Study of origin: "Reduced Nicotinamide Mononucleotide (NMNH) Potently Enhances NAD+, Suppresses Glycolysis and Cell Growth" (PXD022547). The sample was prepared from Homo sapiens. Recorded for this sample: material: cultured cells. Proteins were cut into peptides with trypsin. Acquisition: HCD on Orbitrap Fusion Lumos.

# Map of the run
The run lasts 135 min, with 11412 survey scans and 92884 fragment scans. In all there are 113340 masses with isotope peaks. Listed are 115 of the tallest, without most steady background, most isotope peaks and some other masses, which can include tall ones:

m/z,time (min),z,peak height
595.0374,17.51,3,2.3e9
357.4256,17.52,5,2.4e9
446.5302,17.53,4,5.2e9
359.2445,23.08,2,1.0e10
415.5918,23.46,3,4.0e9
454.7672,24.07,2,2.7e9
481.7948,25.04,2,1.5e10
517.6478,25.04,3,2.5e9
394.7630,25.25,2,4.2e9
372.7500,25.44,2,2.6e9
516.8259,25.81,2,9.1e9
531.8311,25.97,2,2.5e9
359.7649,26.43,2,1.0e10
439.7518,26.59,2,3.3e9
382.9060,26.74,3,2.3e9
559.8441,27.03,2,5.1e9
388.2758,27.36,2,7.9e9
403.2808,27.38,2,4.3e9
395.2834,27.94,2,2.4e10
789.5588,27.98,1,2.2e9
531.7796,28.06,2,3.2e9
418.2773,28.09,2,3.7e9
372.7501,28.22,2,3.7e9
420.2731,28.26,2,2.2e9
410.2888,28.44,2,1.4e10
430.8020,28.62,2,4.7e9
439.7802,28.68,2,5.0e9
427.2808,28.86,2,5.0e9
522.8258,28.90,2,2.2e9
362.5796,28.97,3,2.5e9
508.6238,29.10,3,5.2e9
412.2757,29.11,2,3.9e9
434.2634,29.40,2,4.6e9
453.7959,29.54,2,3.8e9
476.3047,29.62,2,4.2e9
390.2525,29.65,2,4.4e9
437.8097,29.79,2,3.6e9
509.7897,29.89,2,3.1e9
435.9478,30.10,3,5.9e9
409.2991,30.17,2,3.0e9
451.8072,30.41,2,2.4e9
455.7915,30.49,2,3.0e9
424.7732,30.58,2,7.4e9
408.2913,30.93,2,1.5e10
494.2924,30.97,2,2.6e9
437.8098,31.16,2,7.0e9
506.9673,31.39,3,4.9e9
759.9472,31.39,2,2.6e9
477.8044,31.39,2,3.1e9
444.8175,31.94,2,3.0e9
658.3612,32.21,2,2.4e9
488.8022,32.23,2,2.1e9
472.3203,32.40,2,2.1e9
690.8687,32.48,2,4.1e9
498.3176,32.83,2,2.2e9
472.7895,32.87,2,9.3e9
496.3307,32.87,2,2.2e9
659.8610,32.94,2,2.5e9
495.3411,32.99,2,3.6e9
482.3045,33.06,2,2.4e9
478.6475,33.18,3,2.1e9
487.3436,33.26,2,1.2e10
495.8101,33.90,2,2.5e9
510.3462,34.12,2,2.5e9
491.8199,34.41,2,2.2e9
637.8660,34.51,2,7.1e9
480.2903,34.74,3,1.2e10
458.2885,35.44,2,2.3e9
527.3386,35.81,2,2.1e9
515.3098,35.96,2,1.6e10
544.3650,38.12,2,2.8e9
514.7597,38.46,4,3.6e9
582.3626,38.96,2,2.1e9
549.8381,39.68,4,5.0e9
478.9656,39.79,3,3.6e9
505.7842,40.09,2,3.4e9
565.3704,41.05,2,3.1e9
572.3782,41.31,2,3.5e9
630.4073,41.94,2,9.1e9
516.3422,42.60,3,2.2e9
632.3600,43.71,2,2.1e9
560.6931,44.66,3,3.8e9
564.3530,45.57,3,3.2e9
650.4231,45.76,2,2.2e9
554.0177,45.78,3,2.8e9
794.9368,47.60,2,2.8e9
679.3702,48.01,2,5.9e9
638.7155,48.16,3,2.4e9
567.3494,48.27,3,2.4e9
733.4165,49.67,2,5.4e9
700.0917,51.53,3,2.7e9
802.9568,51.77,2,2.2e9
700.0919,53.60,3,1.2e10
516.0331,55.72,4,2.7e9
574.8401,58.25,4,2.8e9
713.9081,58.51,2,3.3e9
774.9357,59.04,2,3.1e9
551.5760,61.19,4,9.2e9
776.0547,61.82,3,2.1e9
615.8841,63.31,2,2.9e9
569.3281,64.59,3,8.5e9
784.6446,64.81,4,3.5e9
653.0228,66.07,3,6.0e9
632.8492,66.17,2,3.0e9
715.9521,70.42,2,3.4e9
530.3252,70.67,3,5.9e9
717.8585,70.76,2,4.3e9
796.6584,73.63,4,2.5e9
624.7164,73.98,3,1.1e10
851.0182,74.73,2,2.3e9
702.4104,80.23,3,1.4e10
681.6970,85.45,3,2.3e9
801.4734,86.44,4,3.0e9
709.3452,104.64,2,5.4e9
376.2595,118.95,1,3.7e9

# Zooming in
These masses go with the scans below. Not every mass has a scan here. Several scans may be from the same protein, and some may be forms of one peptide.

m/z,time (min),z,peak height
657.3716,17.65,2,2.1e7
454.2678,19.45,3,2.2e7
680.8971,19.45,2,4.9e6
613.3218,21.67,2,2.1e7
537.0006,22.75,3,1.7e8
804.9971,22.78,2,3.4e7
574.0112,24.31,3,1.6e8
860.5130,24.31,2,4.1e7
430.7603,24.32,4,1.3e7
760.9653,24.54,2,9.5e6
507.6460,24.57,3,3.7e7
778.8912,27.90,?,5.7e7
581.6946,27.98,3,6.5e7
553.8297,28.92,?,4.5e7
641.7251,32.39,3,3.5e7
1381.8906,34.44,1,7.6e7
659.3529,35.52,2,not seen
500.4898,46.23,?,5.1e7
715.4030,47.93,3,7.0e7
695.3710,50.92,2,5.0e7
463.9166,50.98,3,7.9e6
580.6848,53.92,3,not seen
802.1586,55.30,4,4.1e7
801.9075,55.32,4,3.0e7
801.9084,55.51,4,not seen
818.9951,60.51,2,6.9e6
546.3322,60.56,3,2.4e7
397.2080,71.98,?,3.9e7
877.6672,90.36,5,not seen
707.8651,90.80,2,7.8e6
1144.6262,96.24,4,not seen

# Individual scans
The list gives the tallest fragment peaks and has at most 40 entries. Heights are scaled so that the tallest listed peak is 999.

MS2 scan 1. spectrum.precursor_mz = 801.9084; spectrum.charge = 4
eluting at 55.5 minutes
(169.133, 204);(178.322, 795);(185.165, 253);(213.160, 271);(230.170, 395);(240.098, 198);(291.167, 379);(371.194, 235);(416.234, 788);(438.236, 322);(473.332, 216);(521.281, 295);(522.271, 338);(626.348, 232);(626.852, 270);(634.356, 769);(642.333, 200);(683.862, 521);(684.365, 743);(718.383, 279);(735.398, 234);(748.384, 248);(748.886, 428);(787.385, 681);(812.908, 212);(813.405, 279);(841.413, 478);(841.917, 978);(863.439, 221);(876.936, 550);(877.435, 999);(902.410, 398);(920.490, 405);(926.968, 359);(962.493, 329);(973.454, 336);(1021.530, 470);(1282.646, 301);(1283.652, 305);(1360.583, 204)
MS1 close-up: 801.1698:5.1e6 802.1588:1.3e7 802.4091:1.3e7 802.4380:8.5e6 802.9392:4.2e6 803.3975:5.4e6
Proposed sequence: [+229.1629]-RPETPSSGPLDEEGAVAPVLAN[+0.9840]GHAPYSR
Assignment confidence: 90%
Source protein: Rho family-interacting cell polarization regulator 1 (RIPOR1, Q6ZS17)
Fragment ions: 522.271 y4, 787.385 y7, 902.410 y8, 973.454 y9, 1282.646 y12, 521.281 b8(2+), 626.348 b10(2+), 683.862 b11(2+), 748.384 b12(2+), 812.908 b13(2+), 841.413 b14(2+), 876.936 b15(2+), 230.170 cleaved tag, 626.852 b10(2+) M+1, 684.365 b11(2+) M+1, 748.886 b12(2+) M+1, 813.405 b13(2+) M+1, 877.435 b15(2+) M+1, 1283.652 y12 M+1

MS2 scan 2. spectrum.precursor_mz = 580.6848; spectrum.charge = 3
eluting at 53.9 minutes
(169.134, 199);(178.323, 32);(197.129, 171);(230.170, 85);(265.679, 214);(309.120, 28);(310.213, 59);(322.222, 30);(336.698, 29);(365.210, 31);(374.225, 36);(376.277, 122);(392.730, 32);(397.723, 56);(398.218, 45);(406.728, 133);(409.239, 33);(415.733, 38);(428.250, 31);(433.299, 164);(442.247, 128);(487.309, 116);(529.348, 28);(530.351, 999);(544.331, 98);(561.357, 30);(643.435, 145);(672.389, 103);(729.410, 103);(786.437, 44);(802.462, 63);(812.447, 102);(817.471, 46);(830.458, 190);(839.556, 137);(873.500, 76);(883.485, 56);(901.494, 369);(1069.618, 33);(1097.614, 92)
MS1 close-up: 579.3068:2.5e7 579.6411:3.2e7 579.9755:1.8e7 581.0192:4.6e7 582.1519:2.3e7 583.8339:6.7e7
Proposed sequence: [+229.1629]-GSLGQGTAPVLPGK[+229.1629]
Assignment confidence: 99%
Source protein: Treacle protein (TCOF1, Q13428)
Fragment ions: 376.277 y1, 433.299 y2, 530.351 y3, 265.679 y3(2+), 643.435 y4, 322.222 y4(2+), 839.556 y6, 374.225 b2, 487.309 b3, 544.331 b4, 672.389 b5, 729.410 b6, 830.458 b7, 901.494 b8, 1097.614 b10, 812.447 b7-H2O, 883.485 b8-H2O, 802.462 a7, 873.500 a8, 1069.618 a10, 169.134 internal PV-CO, 197.129 internal PV, 310.213 internal PVL, 230.170 cleaved tag

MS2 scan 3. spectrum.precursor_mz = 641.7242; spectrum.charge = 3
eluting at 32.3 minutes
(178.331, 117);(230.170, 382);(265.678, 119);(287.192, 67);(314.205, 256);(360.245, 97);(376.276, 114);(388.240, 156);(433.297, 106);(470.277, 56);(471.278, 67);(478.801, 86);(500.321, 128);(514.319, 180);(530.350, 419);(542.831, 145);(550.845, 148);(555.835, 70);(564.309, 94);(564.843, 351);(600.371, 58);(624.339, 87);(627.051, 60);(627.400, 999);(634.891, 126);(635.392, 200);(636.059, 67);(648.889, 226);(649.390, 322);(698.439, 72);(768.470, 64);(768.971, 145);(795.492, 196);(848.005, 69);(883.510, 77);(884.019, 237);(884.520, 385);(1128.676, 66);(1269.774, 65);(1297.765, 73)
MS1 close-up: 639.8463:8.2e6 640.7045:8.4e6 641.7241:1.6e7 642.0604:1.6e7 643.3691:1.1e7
Proposed sequence: [+229.1629]-GTPGK[+229.1629]GATPAPPGK[+229.1629]
Assignment confidence: 99%
Source protein: Treacle protein (TCOF1, Q13428)
Fragment ions: 376.276 y1, 433.297 y2, 530.350 y3, 265.678 y3(2+), 627.400 y4, 314.205 y4(2+), 698.439 y5, 795.492 y6, 768.470 y12(2+), 287.192 b1, 388.240 b2, 478.801 b6(2+), 514.319 b7(2+), 1128.676 b8, 564.843 b8(2+), 648.889 b10(2+), 555.835 b8-H2O(2+), 360.245 a2, 230.170 cleaved tag, 649.390 b10(2+) M+1

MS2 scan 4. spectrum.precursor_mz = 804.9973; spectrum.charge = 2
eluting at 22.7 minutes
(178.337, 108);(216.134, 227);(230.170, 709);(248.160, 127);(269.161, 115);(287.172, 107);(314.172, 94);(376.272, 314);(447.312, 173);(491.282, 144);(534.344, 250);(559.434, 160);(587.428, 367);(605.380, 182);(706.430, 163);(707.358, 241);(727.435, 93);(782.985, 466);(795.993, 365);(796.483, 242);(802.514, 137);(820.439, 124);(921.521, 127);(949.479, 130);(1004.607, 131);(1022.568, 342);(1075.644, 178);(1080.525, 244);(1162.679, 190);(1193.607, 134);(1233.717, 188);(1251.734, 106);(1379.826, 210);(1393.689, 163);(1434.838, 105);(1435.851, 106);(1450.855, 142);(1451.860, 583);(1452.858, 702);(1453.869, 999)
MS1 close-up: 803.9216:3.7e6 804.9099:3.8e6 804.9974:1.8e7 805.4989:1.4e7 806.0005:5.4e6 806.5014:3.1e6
Proposed sequence: [+229.1629]-K[+229.1629]TNTTASAK[+229.1629]
Assignment confidence: 99%
Source protein: Treacle protein (TCOF1, Q13428)
Fragment ions: 376.272 y1, 447.312 y2, 534.344 y3, 605.380 y4, 706.430 y5, 921.521 y7, 1022.568 y8, 587.428 b1, 802.514 b3, 1004.607 b5, 1075.644 b6, 1162.679 b7, 1233.717 b8, 559.434 a1, 795.993 parent-H2O(2+), 796.483 parent-NH3(2+), 230.170 cleaved tag

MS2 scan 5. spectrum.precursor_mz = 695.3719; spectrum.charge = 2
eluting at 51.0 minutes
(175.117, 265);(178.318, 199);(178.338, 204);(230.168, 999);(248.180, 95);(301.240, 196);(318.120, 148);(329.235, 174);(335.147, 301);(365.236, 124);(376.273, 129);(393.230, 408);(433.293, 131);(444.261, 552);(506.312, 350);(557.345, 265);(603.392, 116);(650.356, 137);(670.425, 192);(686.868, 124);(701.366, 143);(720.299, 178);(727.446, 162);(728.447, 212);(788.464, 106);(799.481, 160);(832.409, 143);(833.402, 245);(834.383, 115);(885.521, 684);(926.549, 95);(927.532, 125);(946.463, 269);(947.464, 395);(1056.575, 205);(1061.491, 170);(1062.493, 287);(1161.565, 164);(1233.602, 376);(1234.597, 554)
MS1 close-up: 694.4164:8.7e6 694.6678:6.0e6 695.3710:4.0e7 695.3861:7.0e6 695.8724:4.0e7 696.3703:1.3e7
Proposed sequence: [+229.1629]-VDLLGAQEC[+57.0215]R
Assignment confidence: 99%
Source protein: Disintegrin and metalloproteinase domain-containing protein 15 (ADAM15, Q13444)
Fragment ions: 175.117 y1, 335.147 y2, 720.299 y6, 946.463 y8, 1061.491 y9, 329.235 b1, 444.261 b2, 557.345 b3, 670.425 b4, 727.446 b5, 926.549 b7, 318.120 y2-NH3, 301.240 a1, 230.168 cleaved tag

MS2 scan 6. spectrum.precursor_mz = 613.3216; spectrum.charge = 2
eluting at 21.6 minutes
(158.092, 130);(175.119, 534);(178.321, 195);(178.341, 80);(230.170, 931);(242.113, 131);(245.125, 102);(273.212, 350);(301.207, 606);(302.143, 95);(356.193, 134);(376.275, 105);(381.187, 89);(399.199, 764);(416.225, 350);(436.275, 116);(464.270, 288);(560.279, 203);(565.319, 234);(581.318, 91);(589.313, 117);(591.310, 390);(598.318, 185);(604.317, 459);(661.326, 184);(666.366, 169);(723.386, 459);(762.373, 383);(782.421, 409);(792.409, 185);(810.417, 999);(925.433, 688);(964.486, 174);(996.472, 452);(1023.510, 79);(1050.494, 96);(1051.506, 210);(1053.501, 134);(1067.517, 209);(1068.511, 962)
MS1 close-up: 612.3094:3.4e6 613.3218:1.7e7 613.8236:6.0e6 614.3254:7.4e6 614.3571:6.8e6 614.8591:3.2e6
Proposed sequence: [+229.1629]-AYTTGSPGSR
Assignment confidence: 99%
Source protein: Rho family-interacting cell polarization regulator 1 (RIPOR1, Q6ZS17)
Fragment ions: 175.119 y1, 416.225 y4, 560.279 y6, 661.326 y7, 762.373 y8, 925.433 y9, 301.207 b1, 464.270 b2, 565.319 b3, 666.366 b4, 723.386 b5, 810.417 b6, 964.486 b8, 158.092 y1-NH3, 245.125 y2-NH3, 302.143 y3-NH3, 399.199 y4-NH3, 792.409 b6-H2O, 273.212 a1, 436.275 a2, 782.421 a6, 604.317 parent-H2O(2+), 242.113 internal GSP, 230.170 cleaved tag

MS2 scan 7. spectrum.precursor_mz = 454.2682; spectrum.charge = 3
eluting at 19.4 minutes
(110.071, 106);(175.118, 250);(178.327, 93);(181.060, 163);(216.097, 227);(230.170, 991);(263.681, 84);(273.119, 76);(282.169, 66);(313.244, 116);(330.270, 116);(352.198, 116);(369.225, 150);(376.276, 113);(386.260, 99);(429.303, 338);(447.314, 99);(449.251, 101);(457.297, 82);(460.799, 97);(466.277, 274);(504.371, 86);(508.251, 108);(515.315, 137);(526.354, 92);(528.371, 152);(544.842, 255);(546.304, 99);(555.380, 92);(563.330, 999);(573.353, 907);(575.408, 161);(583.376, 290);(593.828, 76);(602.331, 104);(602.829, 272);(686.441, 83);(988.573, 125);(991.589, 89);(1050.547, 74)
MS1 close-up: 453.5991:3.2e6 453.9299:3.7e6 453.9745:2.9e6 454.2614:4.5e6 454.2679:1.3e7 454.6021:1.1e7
Proposed sequence: SQGPAK[+229.1629]PPPPR
Assignment confidence: 99%
Source protein: Disintegrin and metalloproteinase domain-containing protein 15 (ADAM15, Q13444)
Fragment ions: 175.118 y1, 369.225 y3, 466.277 y4, 563.330 y5, 282.169 y5(2+), 460.799 y6(2+), 544.842 y8(2+), 573.353 y9(2+), 216.097 b2, 273.119 b3, 352.198 y3-NH3, 449.251 y4-NH3, 546.304 y5-NH3, 429.303 internal AK[+229.1629], 526.354 internal PAK[+229.1629], 583.376 internal GPAK[+229.1629], 230.170 cleaved tag

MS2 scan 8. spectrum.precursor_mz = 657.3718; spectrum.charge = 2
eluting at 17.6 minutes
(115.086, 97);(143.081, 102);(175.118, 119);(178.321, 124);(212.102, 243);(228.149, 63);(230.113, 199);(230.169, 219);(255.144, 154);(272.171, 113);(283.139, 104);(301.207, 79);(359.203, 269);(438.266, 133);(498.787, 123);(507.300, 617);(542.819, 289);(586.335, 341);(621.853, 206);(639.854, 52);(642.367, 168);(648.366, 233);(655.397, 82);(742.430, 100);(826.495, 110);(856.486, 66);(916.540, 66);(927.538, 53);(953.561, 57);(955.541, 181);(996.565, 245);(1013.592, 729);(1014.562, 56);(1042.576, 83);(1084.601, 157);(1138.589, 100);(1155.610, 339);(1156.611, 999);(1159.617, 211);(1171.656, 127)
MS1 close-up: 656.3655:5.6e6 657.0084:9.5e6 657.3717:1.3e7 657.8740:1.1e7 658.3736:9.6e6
Proposed sequence: AASAPAK[+229.1629]ESPR
Assignment confidence: 99%
Source protein: Treacle protein (TCOF1, Q13428)
Fragment ions: 175.118 y1, 272.171 y2, 359.203 y3, 916.540 y6, 1013.592 y7, 507.300 y7(2+), 542.819 y8(2+), 1171.656 y9, 586.335 y9(2+), 621.853 y10(2+), 143.081 b2, 230.113 b3, 826.495 b7, 955.541 b8, 1042.576 b9, 255.144 y2-NH3, 996.565 y7-NH3, 498.787 y7-NH3(2+), 212.102 b3-H2O, 283.139 b4-H2O, 115.086 a2, 927.538 a8, 648.366 parent-H2O(2+), 655.397 internal PAK[+229.1629]E, 742.430 internal PAK[+229.1629]ES, 230.169 cleaved tag

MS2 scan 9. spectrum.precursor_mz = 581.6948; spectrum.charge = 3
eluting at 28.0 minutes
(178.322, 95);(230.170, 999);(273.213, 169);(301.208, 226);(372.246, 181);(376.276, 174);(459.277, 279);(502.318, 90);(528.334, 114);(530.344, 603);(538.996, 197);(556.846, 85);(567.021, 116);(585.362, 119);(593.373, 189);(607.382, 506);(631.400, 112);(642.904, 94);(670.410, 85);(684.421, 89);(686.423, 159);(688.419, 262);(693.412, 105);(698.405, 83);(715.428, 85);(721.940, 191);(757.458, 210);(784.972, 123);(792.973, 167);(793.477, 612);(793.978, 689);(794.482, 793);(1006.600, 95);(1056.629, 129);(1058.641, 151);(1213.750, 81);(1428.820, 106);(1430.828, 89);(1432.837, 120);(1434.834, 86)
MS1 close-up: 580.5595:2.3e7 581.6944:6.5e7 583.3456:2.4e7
Proposed sequence: [+229.1629]-AASAPAK[+229.1629]GTPGK[+229.1629]
Assignment confidence: 99%
Source protein: Treacle protein (TCOF1, Q13428)
Fragment ions: 376.276 y1, 631.400 y4, 688.419 y5, 607.382 y8(2+), 642.904 y9(2+), 686.423 y10(2+), 721.940 y11(2+), 301.208 b1, 372.246 b2, 459.277 b3, 698.405 b6, 528.334 b7(2+), 556.846 b8(2+), 670.410 y5-H2O, 273.213 a1, 684.421 internal PAK[+229.1629]GT, 230.170 cleaved tag

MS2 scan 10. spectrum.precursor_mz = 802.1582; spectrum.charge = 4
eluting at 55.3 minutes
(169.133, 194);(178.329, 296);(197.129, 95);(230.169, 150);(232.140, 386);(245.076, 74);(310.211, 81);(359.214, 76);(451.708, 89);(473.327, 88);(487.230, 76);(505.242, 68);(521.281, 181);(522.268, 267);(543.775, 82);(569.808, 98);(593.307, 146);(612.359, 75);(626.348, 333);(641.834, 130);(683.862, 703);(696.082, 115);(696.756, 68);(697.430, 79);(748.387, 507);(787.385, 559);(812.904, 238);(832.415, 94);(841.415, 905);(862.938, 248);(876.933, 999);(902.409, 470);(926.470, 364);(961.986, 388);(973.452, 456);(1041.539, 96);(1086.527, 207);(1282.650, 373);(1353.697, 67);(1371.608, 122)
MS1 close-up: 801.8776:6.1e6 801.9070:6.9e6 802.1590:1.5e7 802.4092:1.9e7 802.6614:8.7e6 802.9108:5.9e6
Proposed sequence: [+229.1629]-RPETPSSGPLDEEGAVAPVLAN[+0.9840]GHAPYSR as its M+1 isotope
Assignment confidence: 90%
Source protein: Rho family-interacting cell polarization regulator 1 (RIPOR1, Q6ZS17)
Fragment ions: 522.268 y4, 593.307 y5, 787.385 y7, 902.409 y8, 451.708 y8(2+), 973.452 y9, 487.230 y9(2+), 1086.527 y10, 543.775 y10(2+), 1282.650 y12, 641.834 y12(2+), 1353.697 y13, 612.359 b3, 1041.539 b8, 521.281 b8(2+), 569.808 b9(2+), 626.348 b10(2+), 683.862 b11(2+), 748.387 b12(2+), 812.904 b13(2+), 841.415 b14(2+), 876.933 b15(2+), 926.470 b16(2+), 961.986 b17(2+), 505.242 y4-NH3, 832.415 b14-H2O(2+), 169.133 internal PV-CO, 197.129 internal PV, 245.076 internal DE, 310.211 internal PVL, 230.169 cleaved tag

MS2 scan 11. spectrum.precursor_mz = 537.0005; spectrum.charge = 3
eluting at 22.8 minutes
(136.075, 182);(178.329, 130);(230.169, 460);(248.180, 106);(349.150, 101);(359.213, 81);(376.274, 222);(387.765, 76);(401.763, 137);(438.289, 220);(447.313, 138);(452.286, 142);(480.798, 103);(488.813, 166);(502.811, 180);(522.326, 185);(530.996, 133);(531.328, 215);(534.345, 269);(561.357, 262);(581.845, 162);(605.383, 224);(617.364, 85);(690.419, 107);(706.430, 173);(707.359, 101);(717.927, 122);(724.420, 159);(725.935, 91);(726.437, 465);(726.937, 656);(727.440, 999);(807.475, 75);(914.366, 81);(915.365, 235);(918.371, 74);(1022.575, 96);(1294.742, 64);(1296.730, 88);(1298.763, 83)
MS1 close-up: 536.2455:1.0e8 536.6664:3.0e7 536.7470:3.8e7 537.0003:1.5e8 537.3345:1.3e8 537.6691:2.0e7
Same neutral mass as scan 4, at another charge and at about the same time. The peaks in common include scan 4's y1, y2, y3, y4, y5 and y8.
Proposed sequence: [+229.1629]-K[+229.1629]TNTTASAK[+229.1629]
Assignment confidence: 99%
Source protein: Treacle protein (TCOF1, Q13428)
Fragment ions: 376.274 y1, 447.313 y2, 534.345 y3, 605.383 y4, 706.430 y5, 807.475 y6, 1022.575 y8, 401.763 b3(2+), 452.286 b4(2+), 502.811 b5(2+), 581.845 b7(2+), 617.364 b8(2+), 530.996 parent-H2O(3+), 531.328 parent-NH3(3+), 230.169 cleaved tag

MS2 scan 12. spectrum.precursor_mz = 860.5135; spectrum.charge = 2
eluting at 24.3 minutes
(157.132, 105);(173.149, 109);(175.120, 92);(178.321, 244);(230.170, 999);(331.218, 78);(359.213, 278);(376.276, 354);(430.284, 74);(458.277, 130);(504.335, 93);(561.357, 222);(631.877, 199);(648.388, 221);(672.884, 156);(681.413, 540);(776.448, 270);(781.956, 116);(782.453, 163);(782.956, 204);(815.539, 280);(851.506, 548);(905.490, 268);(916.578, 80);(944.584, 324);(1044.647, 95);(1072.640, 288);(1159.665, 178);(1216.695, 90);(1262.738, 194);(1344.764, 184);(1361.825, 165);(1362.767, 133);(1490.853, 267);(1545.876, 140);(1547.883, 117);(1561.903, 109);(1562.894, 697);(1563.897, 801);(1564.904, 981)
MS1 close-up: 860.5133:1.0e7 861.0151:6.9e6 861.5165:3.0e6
Proposed sequence: [+229.1629]-EVK[+229.1629]EQSGQK[+229.1629]
Assignment confidence: 99%
Source protein: Treacle protein (TCOF1, Q13428)
Fragment ions: 376.276 y1, 504.335 y2, 561.357 y3, 648.388 y4, 776.448 y5, 905.490 y6, 1262.738 y7, 631.877 y7(2+), 1361.825 y8, 681.413 y8(2+), 359.213 b1, 458.277 b2, 815.539 b3, 944.584 b4, 1072.640 b5, 1159.665 b6, 1216.695 b7, 1344.764 b8, 672.884 b8(2+), 331.218 a1, 430.284 a2, 1044.647 a5, 851.506 parent-H2O(2+), 230.170 cleaved tag

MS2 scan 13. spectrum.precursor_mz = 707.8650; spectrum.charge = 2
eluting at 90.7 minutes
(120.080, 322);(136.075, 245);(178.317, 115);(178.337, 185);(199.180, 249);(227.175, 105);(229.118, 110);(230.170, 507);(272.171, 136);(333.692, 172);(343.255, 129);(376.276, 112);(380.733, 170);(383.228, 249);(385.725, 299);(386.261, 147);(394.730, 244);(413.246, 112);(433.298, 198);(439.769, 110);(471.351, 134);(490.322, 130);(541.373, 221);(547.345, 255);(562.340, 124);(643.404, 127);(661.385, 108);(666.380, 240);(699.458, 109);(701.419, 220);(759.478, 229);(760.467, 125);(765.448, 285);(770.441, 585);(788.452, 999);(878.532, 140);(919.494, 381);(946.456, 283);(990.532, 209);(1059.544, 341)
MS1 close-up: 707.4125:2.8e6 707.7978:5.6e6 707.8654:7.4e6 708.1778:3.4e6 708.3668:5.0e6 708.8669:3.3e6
Proposed sequence: [+229.1629]-IFGPGSMASTAF
Assignment confidence: 99%
Source protein: Rho family-interacting cell polarization regulator 1 (RIPOR1, Q6ZS17)
Fragment ions: 343.255 b1, 490.322 b2, 547.345 b3, 701.419 b5, 788.452 b6, 919.494 b7, 990.532 b8, 770.441 b6-H2O, 1059.544 b9-H2O, 120.080 Imm-F, 230.170 cleaved tag

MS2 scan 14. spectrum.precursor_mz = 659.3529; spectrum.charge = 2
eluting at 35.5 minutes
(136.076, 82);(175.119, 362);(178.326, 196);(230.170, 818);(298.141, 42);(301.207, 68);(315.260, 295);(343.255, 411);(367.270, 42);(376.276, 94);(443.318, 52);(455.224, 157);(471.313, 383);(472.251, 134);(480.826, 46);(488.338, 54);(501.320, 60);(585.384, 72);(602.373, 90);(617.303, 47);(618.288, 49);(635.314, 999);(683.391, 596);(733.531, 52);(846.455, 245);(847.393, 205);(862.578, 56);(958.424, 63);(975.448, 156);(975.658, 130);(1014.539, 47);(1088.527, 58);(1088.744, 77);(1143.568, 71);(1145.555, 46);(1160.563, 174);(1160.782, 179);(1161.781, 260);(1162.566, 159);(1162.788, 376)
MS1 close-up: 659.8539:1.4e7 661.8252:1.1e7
Proposed sequence: [+229.1629]-IQPDYPAER
Assignment confidence: 99%
Source protein: Histone deacetylase complex subunit SAP130 (SAP130, Q9H0E3)
Fragment ions: 175.119 y1, 472.251 y4, 635.314 y5, 847.393 y7, 975.448 y8, 343.255 b1, 471.313 b2, 683.391 b4, 846.455 b5, 1014.539 b7, 455.224 y4-NH3, 617.303 y5-H2O, 618.288 y5-NH3, 958.424 y8-NH3, 315.260 a1, 443.318 a2, 298.141 internal PAE, 136.076 Imm-Y, 230.170 cleaved tag

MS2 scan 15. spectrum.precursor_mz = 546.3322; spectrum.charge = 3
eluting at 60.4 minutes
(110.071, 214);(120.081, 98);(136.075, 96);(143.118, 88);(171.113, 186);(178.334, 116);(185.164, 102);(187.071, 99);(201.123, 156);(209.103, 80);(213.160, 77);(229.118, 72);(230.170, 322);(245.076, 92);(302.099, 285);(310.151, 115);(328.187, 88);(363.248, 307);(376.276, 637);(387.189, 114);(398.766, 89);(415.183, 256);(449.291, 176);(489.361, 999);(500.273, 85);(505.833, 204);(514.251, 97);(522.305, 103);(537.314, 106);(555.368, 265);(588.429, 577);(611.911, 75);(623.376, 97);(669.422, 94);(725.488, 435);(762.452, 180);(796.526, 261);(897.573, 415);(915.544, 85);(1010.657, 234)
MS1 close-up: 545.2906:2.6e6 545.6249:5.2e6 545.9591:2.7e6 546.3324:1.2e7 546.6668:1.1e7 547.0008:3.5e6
Proposed sequence: LGEDIVITAHVLK[+229.1629]
Assignment confidence: 99%
Source protein: Acyl-coenzyme A thioesterase 13 (ACOT13, Q9NPJ3)
Fragment ions: 376.276 y1, 489.361 y2, 588.429 y3, 725.488 y4, 363.248 y4(2+), 796.526 y5, 398.766 y5(2+), 897.573 y6, 449.291 y6(2+), 1010.657 y7, 505.833 y7(2+), 555.368 y8(2+), 611.911 y9(2+), 669.422 y10(2+), 762.452 y12(2+), 171.113 b2, 415.183 b4, 143.118 a2, 387.189 a4, 185.164 internal IV-CO, 187.071 internal GE, 201.123 internal DI-CO, 209.103 internal AH, 213.160 internal IV, 229.118 internal DI, 245.076 internal ED, 302.099 internal GED, 310.151 internal TAH, 328.187 internal DIV, 110.071 Imm-H, 230.170 cleaved tag

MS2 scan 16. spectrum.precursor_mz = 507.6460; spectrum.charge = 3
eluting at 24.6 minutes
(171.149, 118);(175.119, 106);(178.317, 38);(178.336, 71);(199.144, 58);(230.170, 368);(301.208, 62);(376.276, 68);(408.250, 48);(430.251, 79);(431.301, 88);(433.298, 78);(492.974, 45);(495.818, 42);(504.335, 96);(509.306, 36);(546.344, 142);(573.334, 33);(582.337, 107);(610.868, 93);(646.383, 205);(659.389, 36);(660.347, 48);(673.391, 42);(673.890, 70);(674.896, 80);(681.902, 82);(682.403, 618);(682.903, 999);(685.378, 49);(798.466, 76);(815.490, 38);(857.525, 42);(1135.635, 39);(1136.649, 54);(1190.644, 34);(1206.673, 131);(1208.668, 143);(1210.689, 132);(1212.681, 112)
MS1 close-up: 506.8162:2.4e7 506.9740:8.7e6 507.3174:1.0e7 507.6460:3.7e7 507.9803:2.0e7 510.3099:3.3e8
Proposed sequence: [+229.1629]-AETEK[+229.1629]AGK[+229.1629]
Assignment confidence: 99%
Source protein: Treacle protein (TCOF1, Q13428)
Fragment ions: 376.276 y1, 433.298 y2, 504.335 y3, 431.301 y4(2+), 495.818 y5(2+), 546.344 y6(2+), 610.868 y7(2+), 301.208 b1, 430.251 b2, 660.347 b4, 509.306 b5(2+), 573.334 b7(2+), 230.170 cleaved tag

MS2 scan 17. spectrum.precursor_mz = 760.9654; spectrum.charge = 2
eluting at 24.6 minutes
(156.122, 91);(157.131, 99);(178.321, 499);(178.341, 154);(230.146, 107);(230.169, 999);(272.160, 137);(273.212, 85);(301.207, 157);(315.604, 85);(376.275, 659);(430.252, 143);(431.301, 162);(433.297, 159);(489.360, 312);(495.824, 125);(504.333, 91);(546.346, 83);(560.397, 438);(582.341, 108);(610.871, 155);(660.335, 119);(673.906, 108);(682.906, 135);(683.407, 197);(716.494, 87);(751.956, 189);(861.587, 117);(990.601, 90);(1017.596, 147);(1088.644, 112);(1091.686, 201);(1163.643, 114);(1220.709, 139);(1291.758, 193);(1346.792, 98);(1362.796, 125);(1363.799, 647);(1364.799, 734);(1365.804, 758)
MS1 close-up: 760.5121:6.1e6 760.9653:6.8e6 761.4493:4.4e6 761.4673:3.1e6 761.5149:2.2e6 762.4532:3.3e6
The same neutral mass as scan 16, in a different charge state and at about the same time. Shared peaks include that scan's b4, y1, y2, y3, y4(2+), y5(2+), y6(2+) and y7(2+).
Proposed sequence: [+229.1629]-AETEK[+229.1629]AGK[+229.1629]
Assignment confidence: 99%
Source protein: Treacle protein (TCOF1, Q13428)
Fragment ions: 376.275 y1, 433.297 y2, 504.333 y3, 861.587 y4, 431.301 y4(2+), 495.824 y5(2+), 1091.686 y6, 546.346 y6(2+), 1220.709 y7, 610.871 y7(2+), 301.207 b1, 430.252 b2, 660.335 b4, 1017.596 b5, 1088.644 b6, 273.212 a1, 751.956 parent-H2O(2+), 230.169 cleaved tag

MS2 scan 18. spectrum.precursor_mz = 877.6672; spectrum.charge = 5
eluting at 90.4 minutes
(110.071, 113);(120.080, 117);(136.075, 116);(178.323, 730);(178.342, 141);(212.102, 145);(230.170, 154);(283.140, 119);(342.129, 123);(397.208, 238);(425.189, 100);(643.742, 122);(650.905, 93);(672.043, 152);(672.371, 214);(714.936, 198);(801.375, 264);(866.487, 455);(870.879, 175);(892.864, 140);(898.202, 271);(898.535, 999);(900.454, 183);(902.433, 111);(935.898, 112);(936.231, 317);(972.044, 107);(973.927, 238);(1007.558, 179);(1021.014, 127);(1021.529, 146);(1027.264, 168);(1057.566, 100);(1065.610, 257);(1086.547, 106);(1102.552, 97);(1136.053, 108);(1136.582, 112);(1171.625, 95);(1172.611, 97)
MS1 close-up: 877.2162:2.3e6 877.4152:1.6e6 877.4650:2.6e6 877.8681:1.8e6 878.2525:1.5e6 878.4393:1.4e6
Proposed sequence: unidentified

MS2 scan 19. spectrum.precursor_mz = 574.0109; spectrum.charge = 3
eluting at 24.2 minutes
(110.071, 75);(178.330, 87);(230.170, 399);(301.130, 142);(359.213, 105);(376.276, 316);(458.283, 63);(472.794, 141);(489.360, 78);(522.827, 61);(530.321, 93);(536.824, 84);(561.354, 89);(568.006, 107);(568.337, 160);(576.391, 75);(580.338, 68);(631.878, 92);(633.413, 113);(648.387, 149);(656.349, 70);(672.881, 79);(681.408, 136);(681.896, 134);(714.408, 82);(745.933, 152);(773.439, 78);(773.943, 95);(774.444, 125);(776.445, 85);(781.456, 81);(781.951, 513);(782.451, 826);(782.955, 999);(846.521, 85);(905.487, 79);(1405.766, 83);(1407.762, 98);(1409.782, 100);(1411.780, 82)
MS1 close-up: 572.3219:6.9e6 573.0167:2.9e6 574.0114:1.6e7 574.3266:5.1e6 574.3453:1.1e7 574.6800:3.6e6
Same neutral mass as scan 12, at another charge and at about the same time. Recurring here: scan 12's b8(2+), y1, y3, y4, y5, y6, y7(2+) and y8(2+).
Proposed sequence: [+229.1629]-EVK[+229.1629]EQSGQK[+229.1629]
Assignment confidence: 99%
Source protein: Treacle protein (TCOF1, Q13428)
Fragment ions: 376.276 y1, 561.354 y3, 648.387 y4, 776.445 y5, 905.487 y6, 631.878 y7(2+), 681.408 y8(2+), 359.213 b1, 458.283 b2, 472.794 b4(2+), 536.824 b5(2+), 580.338 b6(2+), 672.881 b8(2+), 568.006 parent-H2O(3+), 568.337 parent-NH3(3+), 230.170 cleaved tag

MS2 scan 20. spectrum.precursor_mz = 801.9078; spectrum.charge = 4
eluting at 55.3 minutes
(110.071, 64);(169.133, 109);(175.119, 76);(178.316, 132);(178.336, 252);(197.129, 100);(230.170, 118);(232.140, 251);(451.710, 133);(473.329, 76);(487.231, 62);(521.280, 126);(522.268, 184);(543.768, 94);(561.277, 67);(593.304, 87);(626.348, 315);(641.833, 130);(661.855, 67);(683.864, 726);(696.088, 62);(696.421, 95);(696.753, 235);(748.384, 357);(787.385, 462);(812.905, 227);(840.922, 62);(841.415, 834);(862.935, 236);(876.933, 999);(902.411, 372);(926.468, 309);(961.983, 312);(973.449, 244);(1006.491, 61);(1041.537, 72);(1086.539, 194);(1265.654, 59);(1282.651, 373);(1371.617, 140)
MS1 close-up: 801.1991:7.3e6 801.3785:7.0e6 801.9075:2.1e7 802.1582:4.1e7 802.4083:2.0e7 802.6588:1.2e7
Same precursor as scan 1 and at about the same time. The peaks in common include scan 1's b13(2+), b14(2+), b15(2+), y4, y7, y8, y9 and y12.
Proposed sequence: [+229.1629]-RPETPSSGPLDEEGAVAPVLAN[+0.9840]GHAPYSR
Assignment confidence: 98%
Source protein: Rho family-interacting cell polarization regulator 1 (RIPOR1, Q6ZS17)
Fragment ions: 175.119 y1, 522.268 y4, 593.304 y5, 787.385 y7, 902.411 y8, 451.710 y8(2+), 973.449 y9, 487.231 y9(2+), 1086.539 y10, 543.768 y10(2+), 1282.651 y12, 641.833 y12(2+), 521.280 b8(2+), 626.348 b10(2+), 683.864 b11(2+), 748.384 b12(2+), 812.905 b13(2+), 841.415 b14(2+), 876.933 b15(2+), 926.468 b16(2+), 961.983 b17(2+), 169.133 internal PV-CO, 197.129 internal PV, 110.071 Imm-H, 230.170 cleaved tag

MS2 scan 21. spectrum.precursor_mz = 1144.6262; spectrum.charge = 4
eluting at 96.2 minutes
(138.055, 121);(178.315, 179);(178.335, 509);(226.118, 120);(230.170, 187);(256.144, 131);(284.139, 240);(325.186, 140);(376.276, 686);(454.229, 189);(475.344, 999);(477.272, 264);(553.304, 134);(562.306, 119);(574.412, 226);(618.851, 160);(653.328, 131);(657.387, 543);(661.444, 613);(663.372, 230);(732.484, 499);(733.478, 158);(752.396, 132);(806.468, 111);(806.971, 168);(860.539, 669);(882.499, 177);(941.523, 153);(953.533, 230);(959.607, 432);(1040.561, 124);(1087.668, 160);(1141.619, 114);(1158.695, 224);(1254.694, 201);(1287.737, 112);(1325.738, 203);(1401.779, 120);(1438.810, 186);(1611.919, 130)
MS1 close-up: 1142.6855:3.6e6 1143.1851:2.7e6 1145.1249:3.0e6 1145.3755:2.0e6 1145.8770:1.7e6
Proposed sequence: K[+229.1629]GAGNPQASTLALQSNITQC[+57.0215]LLGQPWPLNEAQVQASVVK[+229.1629]
Assignment confidence: 99%
Source protein: Treacle protein (TCOF1, Q13428)
Fragment ions: 376.276 y1, 475.344 y2, 574.412 y3, 661.444 y4, 732.484 y5, 860.539 y6, 959.607 y7, 1087.668 y8, 1158.695 y9, 1287.737 y10, 1401.779 y11, 1611.919 y13, 806.468 y13(2+), 657.387 b5, 882.499 b7, 953.533 b8, 477.272 b8(2+), 1040.561 b9, 1141.619 b10, 1254.694 b11, 1325.738 b12, 663.372 b12(2+), 1438.810 b13, 562.306 b10-H2O(2+), 618.851 b11-H2O(2+), 226.118 internal PQ, 256.144 internal PW-CO, 284.139 internal PW, 325.186 internal PLN, 454.229 internal PLNE, 653.328 internal PLNEAQ, 230.170 cleaved tag, 806.971 y13(2+) M+1

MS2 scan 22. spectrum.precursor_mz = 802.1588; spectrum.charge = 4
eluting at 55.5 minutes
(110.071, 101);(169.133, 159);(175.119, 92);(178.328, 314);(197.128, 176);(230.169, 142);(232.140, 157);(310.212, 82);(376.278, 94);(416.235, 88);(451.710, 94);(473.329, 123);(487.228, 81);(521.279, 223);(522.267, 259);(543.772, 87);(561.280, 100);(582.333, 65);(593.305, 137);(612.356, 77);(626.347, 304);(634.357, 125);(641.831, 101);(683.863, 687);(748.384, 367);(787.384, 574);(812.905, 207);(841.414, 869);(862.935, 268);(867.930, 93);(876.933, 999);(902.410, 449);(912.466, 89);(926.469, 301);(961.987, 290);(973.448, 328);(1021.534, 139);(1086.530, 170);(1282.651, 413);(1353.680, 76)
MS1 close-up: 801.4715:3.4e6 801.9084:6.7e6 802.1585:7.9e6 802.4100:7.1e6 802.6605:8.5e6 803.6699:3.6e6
Proposed sequence: [+229.1629]-RPETPSSGPLDEEGAVAPVLAN[+0.9840]GHAPYSR as its M+1 isotope
Assignment confidence: 90%
Source protein: Rho family-interacting cell polarization regulator 1 (RIPOR1, Q6ZS17)
Fragment ions: 175.119 y1, 522.267 y4, 593.305 y5, 787.384 y7, 902.410 y8, 451.710 y8(2+), 973.448 y9, 487.228 y9(2+), 1086.530 y10, 543.772 y10(2+), 1282.651 y12, 641.831 y12(2+), 1353.680 y13, 521.279 b8(2+), 626.347 b10(2+), 683.863 b11(2+), 748.384 b12(2+), 812.905 b13(2+), 841.414 b14(2+), 876.933 b15(2+), 926.469 b16(2+), 961.987 b17(2+), 867.930 b15-H2O(2+), 169.133 internal PV-CO, 197.128 internal PV, 310.212 internal PVL, 110.071 Imm-H, 230.169 cleaved tag

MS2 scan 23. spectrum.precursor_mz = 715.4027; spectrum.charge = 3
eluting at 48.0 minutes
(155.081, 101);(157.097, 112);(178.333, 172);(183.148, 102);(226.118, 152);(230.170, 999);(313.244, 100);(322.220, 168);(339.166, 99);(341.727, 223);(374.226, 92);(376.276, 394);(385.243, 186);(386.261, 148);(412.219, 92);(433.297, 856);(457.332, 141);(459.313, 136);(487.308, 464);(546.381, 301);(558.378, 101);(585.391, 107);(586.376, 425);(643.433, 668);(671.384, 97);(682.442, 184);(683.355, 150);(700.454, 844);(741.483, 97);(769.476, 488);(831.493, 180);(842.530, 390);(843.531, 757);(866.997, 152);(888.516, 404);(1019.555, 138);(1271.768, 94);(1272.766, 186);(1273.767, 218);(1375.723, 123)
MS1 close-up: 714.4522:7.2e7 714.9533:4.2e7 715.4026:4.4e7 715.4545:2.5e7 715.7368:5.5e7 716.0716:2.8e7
Proposed sequence: SPQVK[+229.1629]PASTMGMGPLGK[+229.1629]
Assignment confidence: 99%
Source protein: Treacle protein (TCOF1, Q13428)
Fragment ions: 376.276 y1, 433.297 y2, 546.381 y3, 643.433 y4, 322.220 y4(2+), 700.454 y5, 831.493 y6, 888.516 y7, 1019.555 y8, 1375.723 y12, 866.997 y13(2+), 412.219 b4, 769.476 b5, 385.243 b5(2+), 157.097 a2, 741.483 a5, 155.081 internal GP, 226.118 internal PQ, 457.332 internal VK[+229.1629], 585.391 internal QVK[+229.1629], 682.442 internal PQVK[+229.1629], 230.170 cleaved tag

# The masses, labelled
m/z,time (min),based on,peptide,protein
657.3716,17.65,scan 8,AASAPAK[+229.1629]ESPR,TCOF1
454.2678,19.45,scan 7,SQGPAK[+229.1629]PPPPR,ADAM15
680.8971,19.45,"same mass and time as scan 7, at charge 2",SQGPAK[+229.1629]PPPPR,ADAM15
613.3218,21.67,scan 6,[+229.1629]-AYTTGSPGSR,RIPOR1
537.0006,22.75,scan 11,[+229.1629]-K[+229.1629]TNTTASAK[+229.1629],TCOF1
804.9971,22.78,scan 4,[+229.1629]-K[+229.1629]TNTTASAK[+229.1629],TCOF1
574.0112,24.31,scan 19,[+229.1629]-EVK[+229.1629]EQSGQK[+229.1629],TCOF1
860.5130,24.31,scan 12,[+229.1629]-EVK[+229.1629]EQSGQK[+229.1629],TCOF1
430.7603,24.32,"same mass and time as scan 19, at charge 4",[+229.1629]-EVK[+229.1629]EQSGQK[+229.1629],TCOF1
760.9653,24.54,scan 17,[+229.1629]-AETEK[+229.1629]AGK[+229.1629],TCOF1
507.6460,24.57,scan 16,[+229.1629]-AETEK[+229.1629]AGK[+229.1629],TCOF1
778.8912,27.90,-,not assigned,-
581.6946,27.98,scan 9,[+229.1629]-AASAPAK[+229.1629]GTPGK[+229.1629],TCOF1
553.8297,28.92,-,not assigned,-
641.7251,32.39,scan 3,[+229.1629]-GTPGK[+229.1629]GATPAPPGK[+229.1629],TCOF1
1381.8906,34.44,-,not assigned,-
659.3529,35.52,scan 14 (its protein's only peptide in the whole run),[+229.1629]-IQPDYPAER,SAP130 (rests on one peptide)
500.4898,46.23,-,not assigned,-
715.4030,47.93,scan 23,SPQVK[+229.1629]PASTMGMGPLGK[+229.1629],TCOF1
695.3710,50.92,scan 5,[+229.1629]-VDLLGAQEC[+57.0215]R,ADAM15
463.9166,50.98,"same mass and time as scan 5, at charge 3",[+229.1629]-VDLLGAQEC[+57.0215]R,ADAM15
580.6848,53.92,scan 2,[+229.1629]-GSLGQGTAPVLPGK[+229.1629],TCOF1
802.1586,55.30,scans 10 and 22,[+229.1629]-RPETPSSGPLDEEGAVAPVLAN[+0.9840]GHAPYSR as its M+1 isotope,RIPOR1
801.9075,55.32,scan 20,[+229.1629]-RPETPSSGPLDEEGAVAPVLAN[+0.9840]GHAPYSR,RIPOR1
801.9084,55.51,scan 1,[+229.1629]-RPETPSSGPLDEEGAVAPVLAN[+0.9840]GHAPYSR,RIPOR1
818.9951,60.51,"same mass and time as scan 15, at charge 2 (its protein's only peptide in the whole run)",LGEDIVITAHVLK[+229.1629],ACOT13 (rests on one peptide)
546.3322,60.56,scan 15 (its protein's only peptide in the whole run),LGEDIVITAHVLK[+229.1629],ACOT13 (rests on one peptide)
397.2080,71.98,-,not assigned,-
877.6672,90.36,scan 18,not assigned,-
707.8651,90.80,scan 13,[+229.1629]-IFGPGSMASTAF,RIPOR1
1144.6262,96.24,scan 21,K[+229.1629]GAGNPQASTLALQSNITQC[+57.0215]LLGQPWPLNEAQVQASVVK[+229.1629],TCOF1

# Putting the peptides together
- Scans 1, 6, 10, 13, 20 and 22: 3 peptides of Rho family-interacting cell polarization regulator 1 (RIPOR1, Q6ZS17). These scans cover residues 166-175, 422-450 and 1212-1223 of its 1223 residues.
- Scans 2, 3, 4, 8, 9, 11, 12, 16, 17, 19, 21 and 23: 9 peptides of Treacle protein (TCOF1, Q13428). These scans cover residues 29-37, 127-134, 302-322, 373-383, 503-519, 647-655, 733-746 and 1279-1317 of its 1488 residues.
- Scans 5 and 7: 2 peptides of Disintegrin and metalloproteinase domain-containing protein 15 (ADAM15, Q13444). These scans cover residues 649-658 and 809-819 of its 863 residues.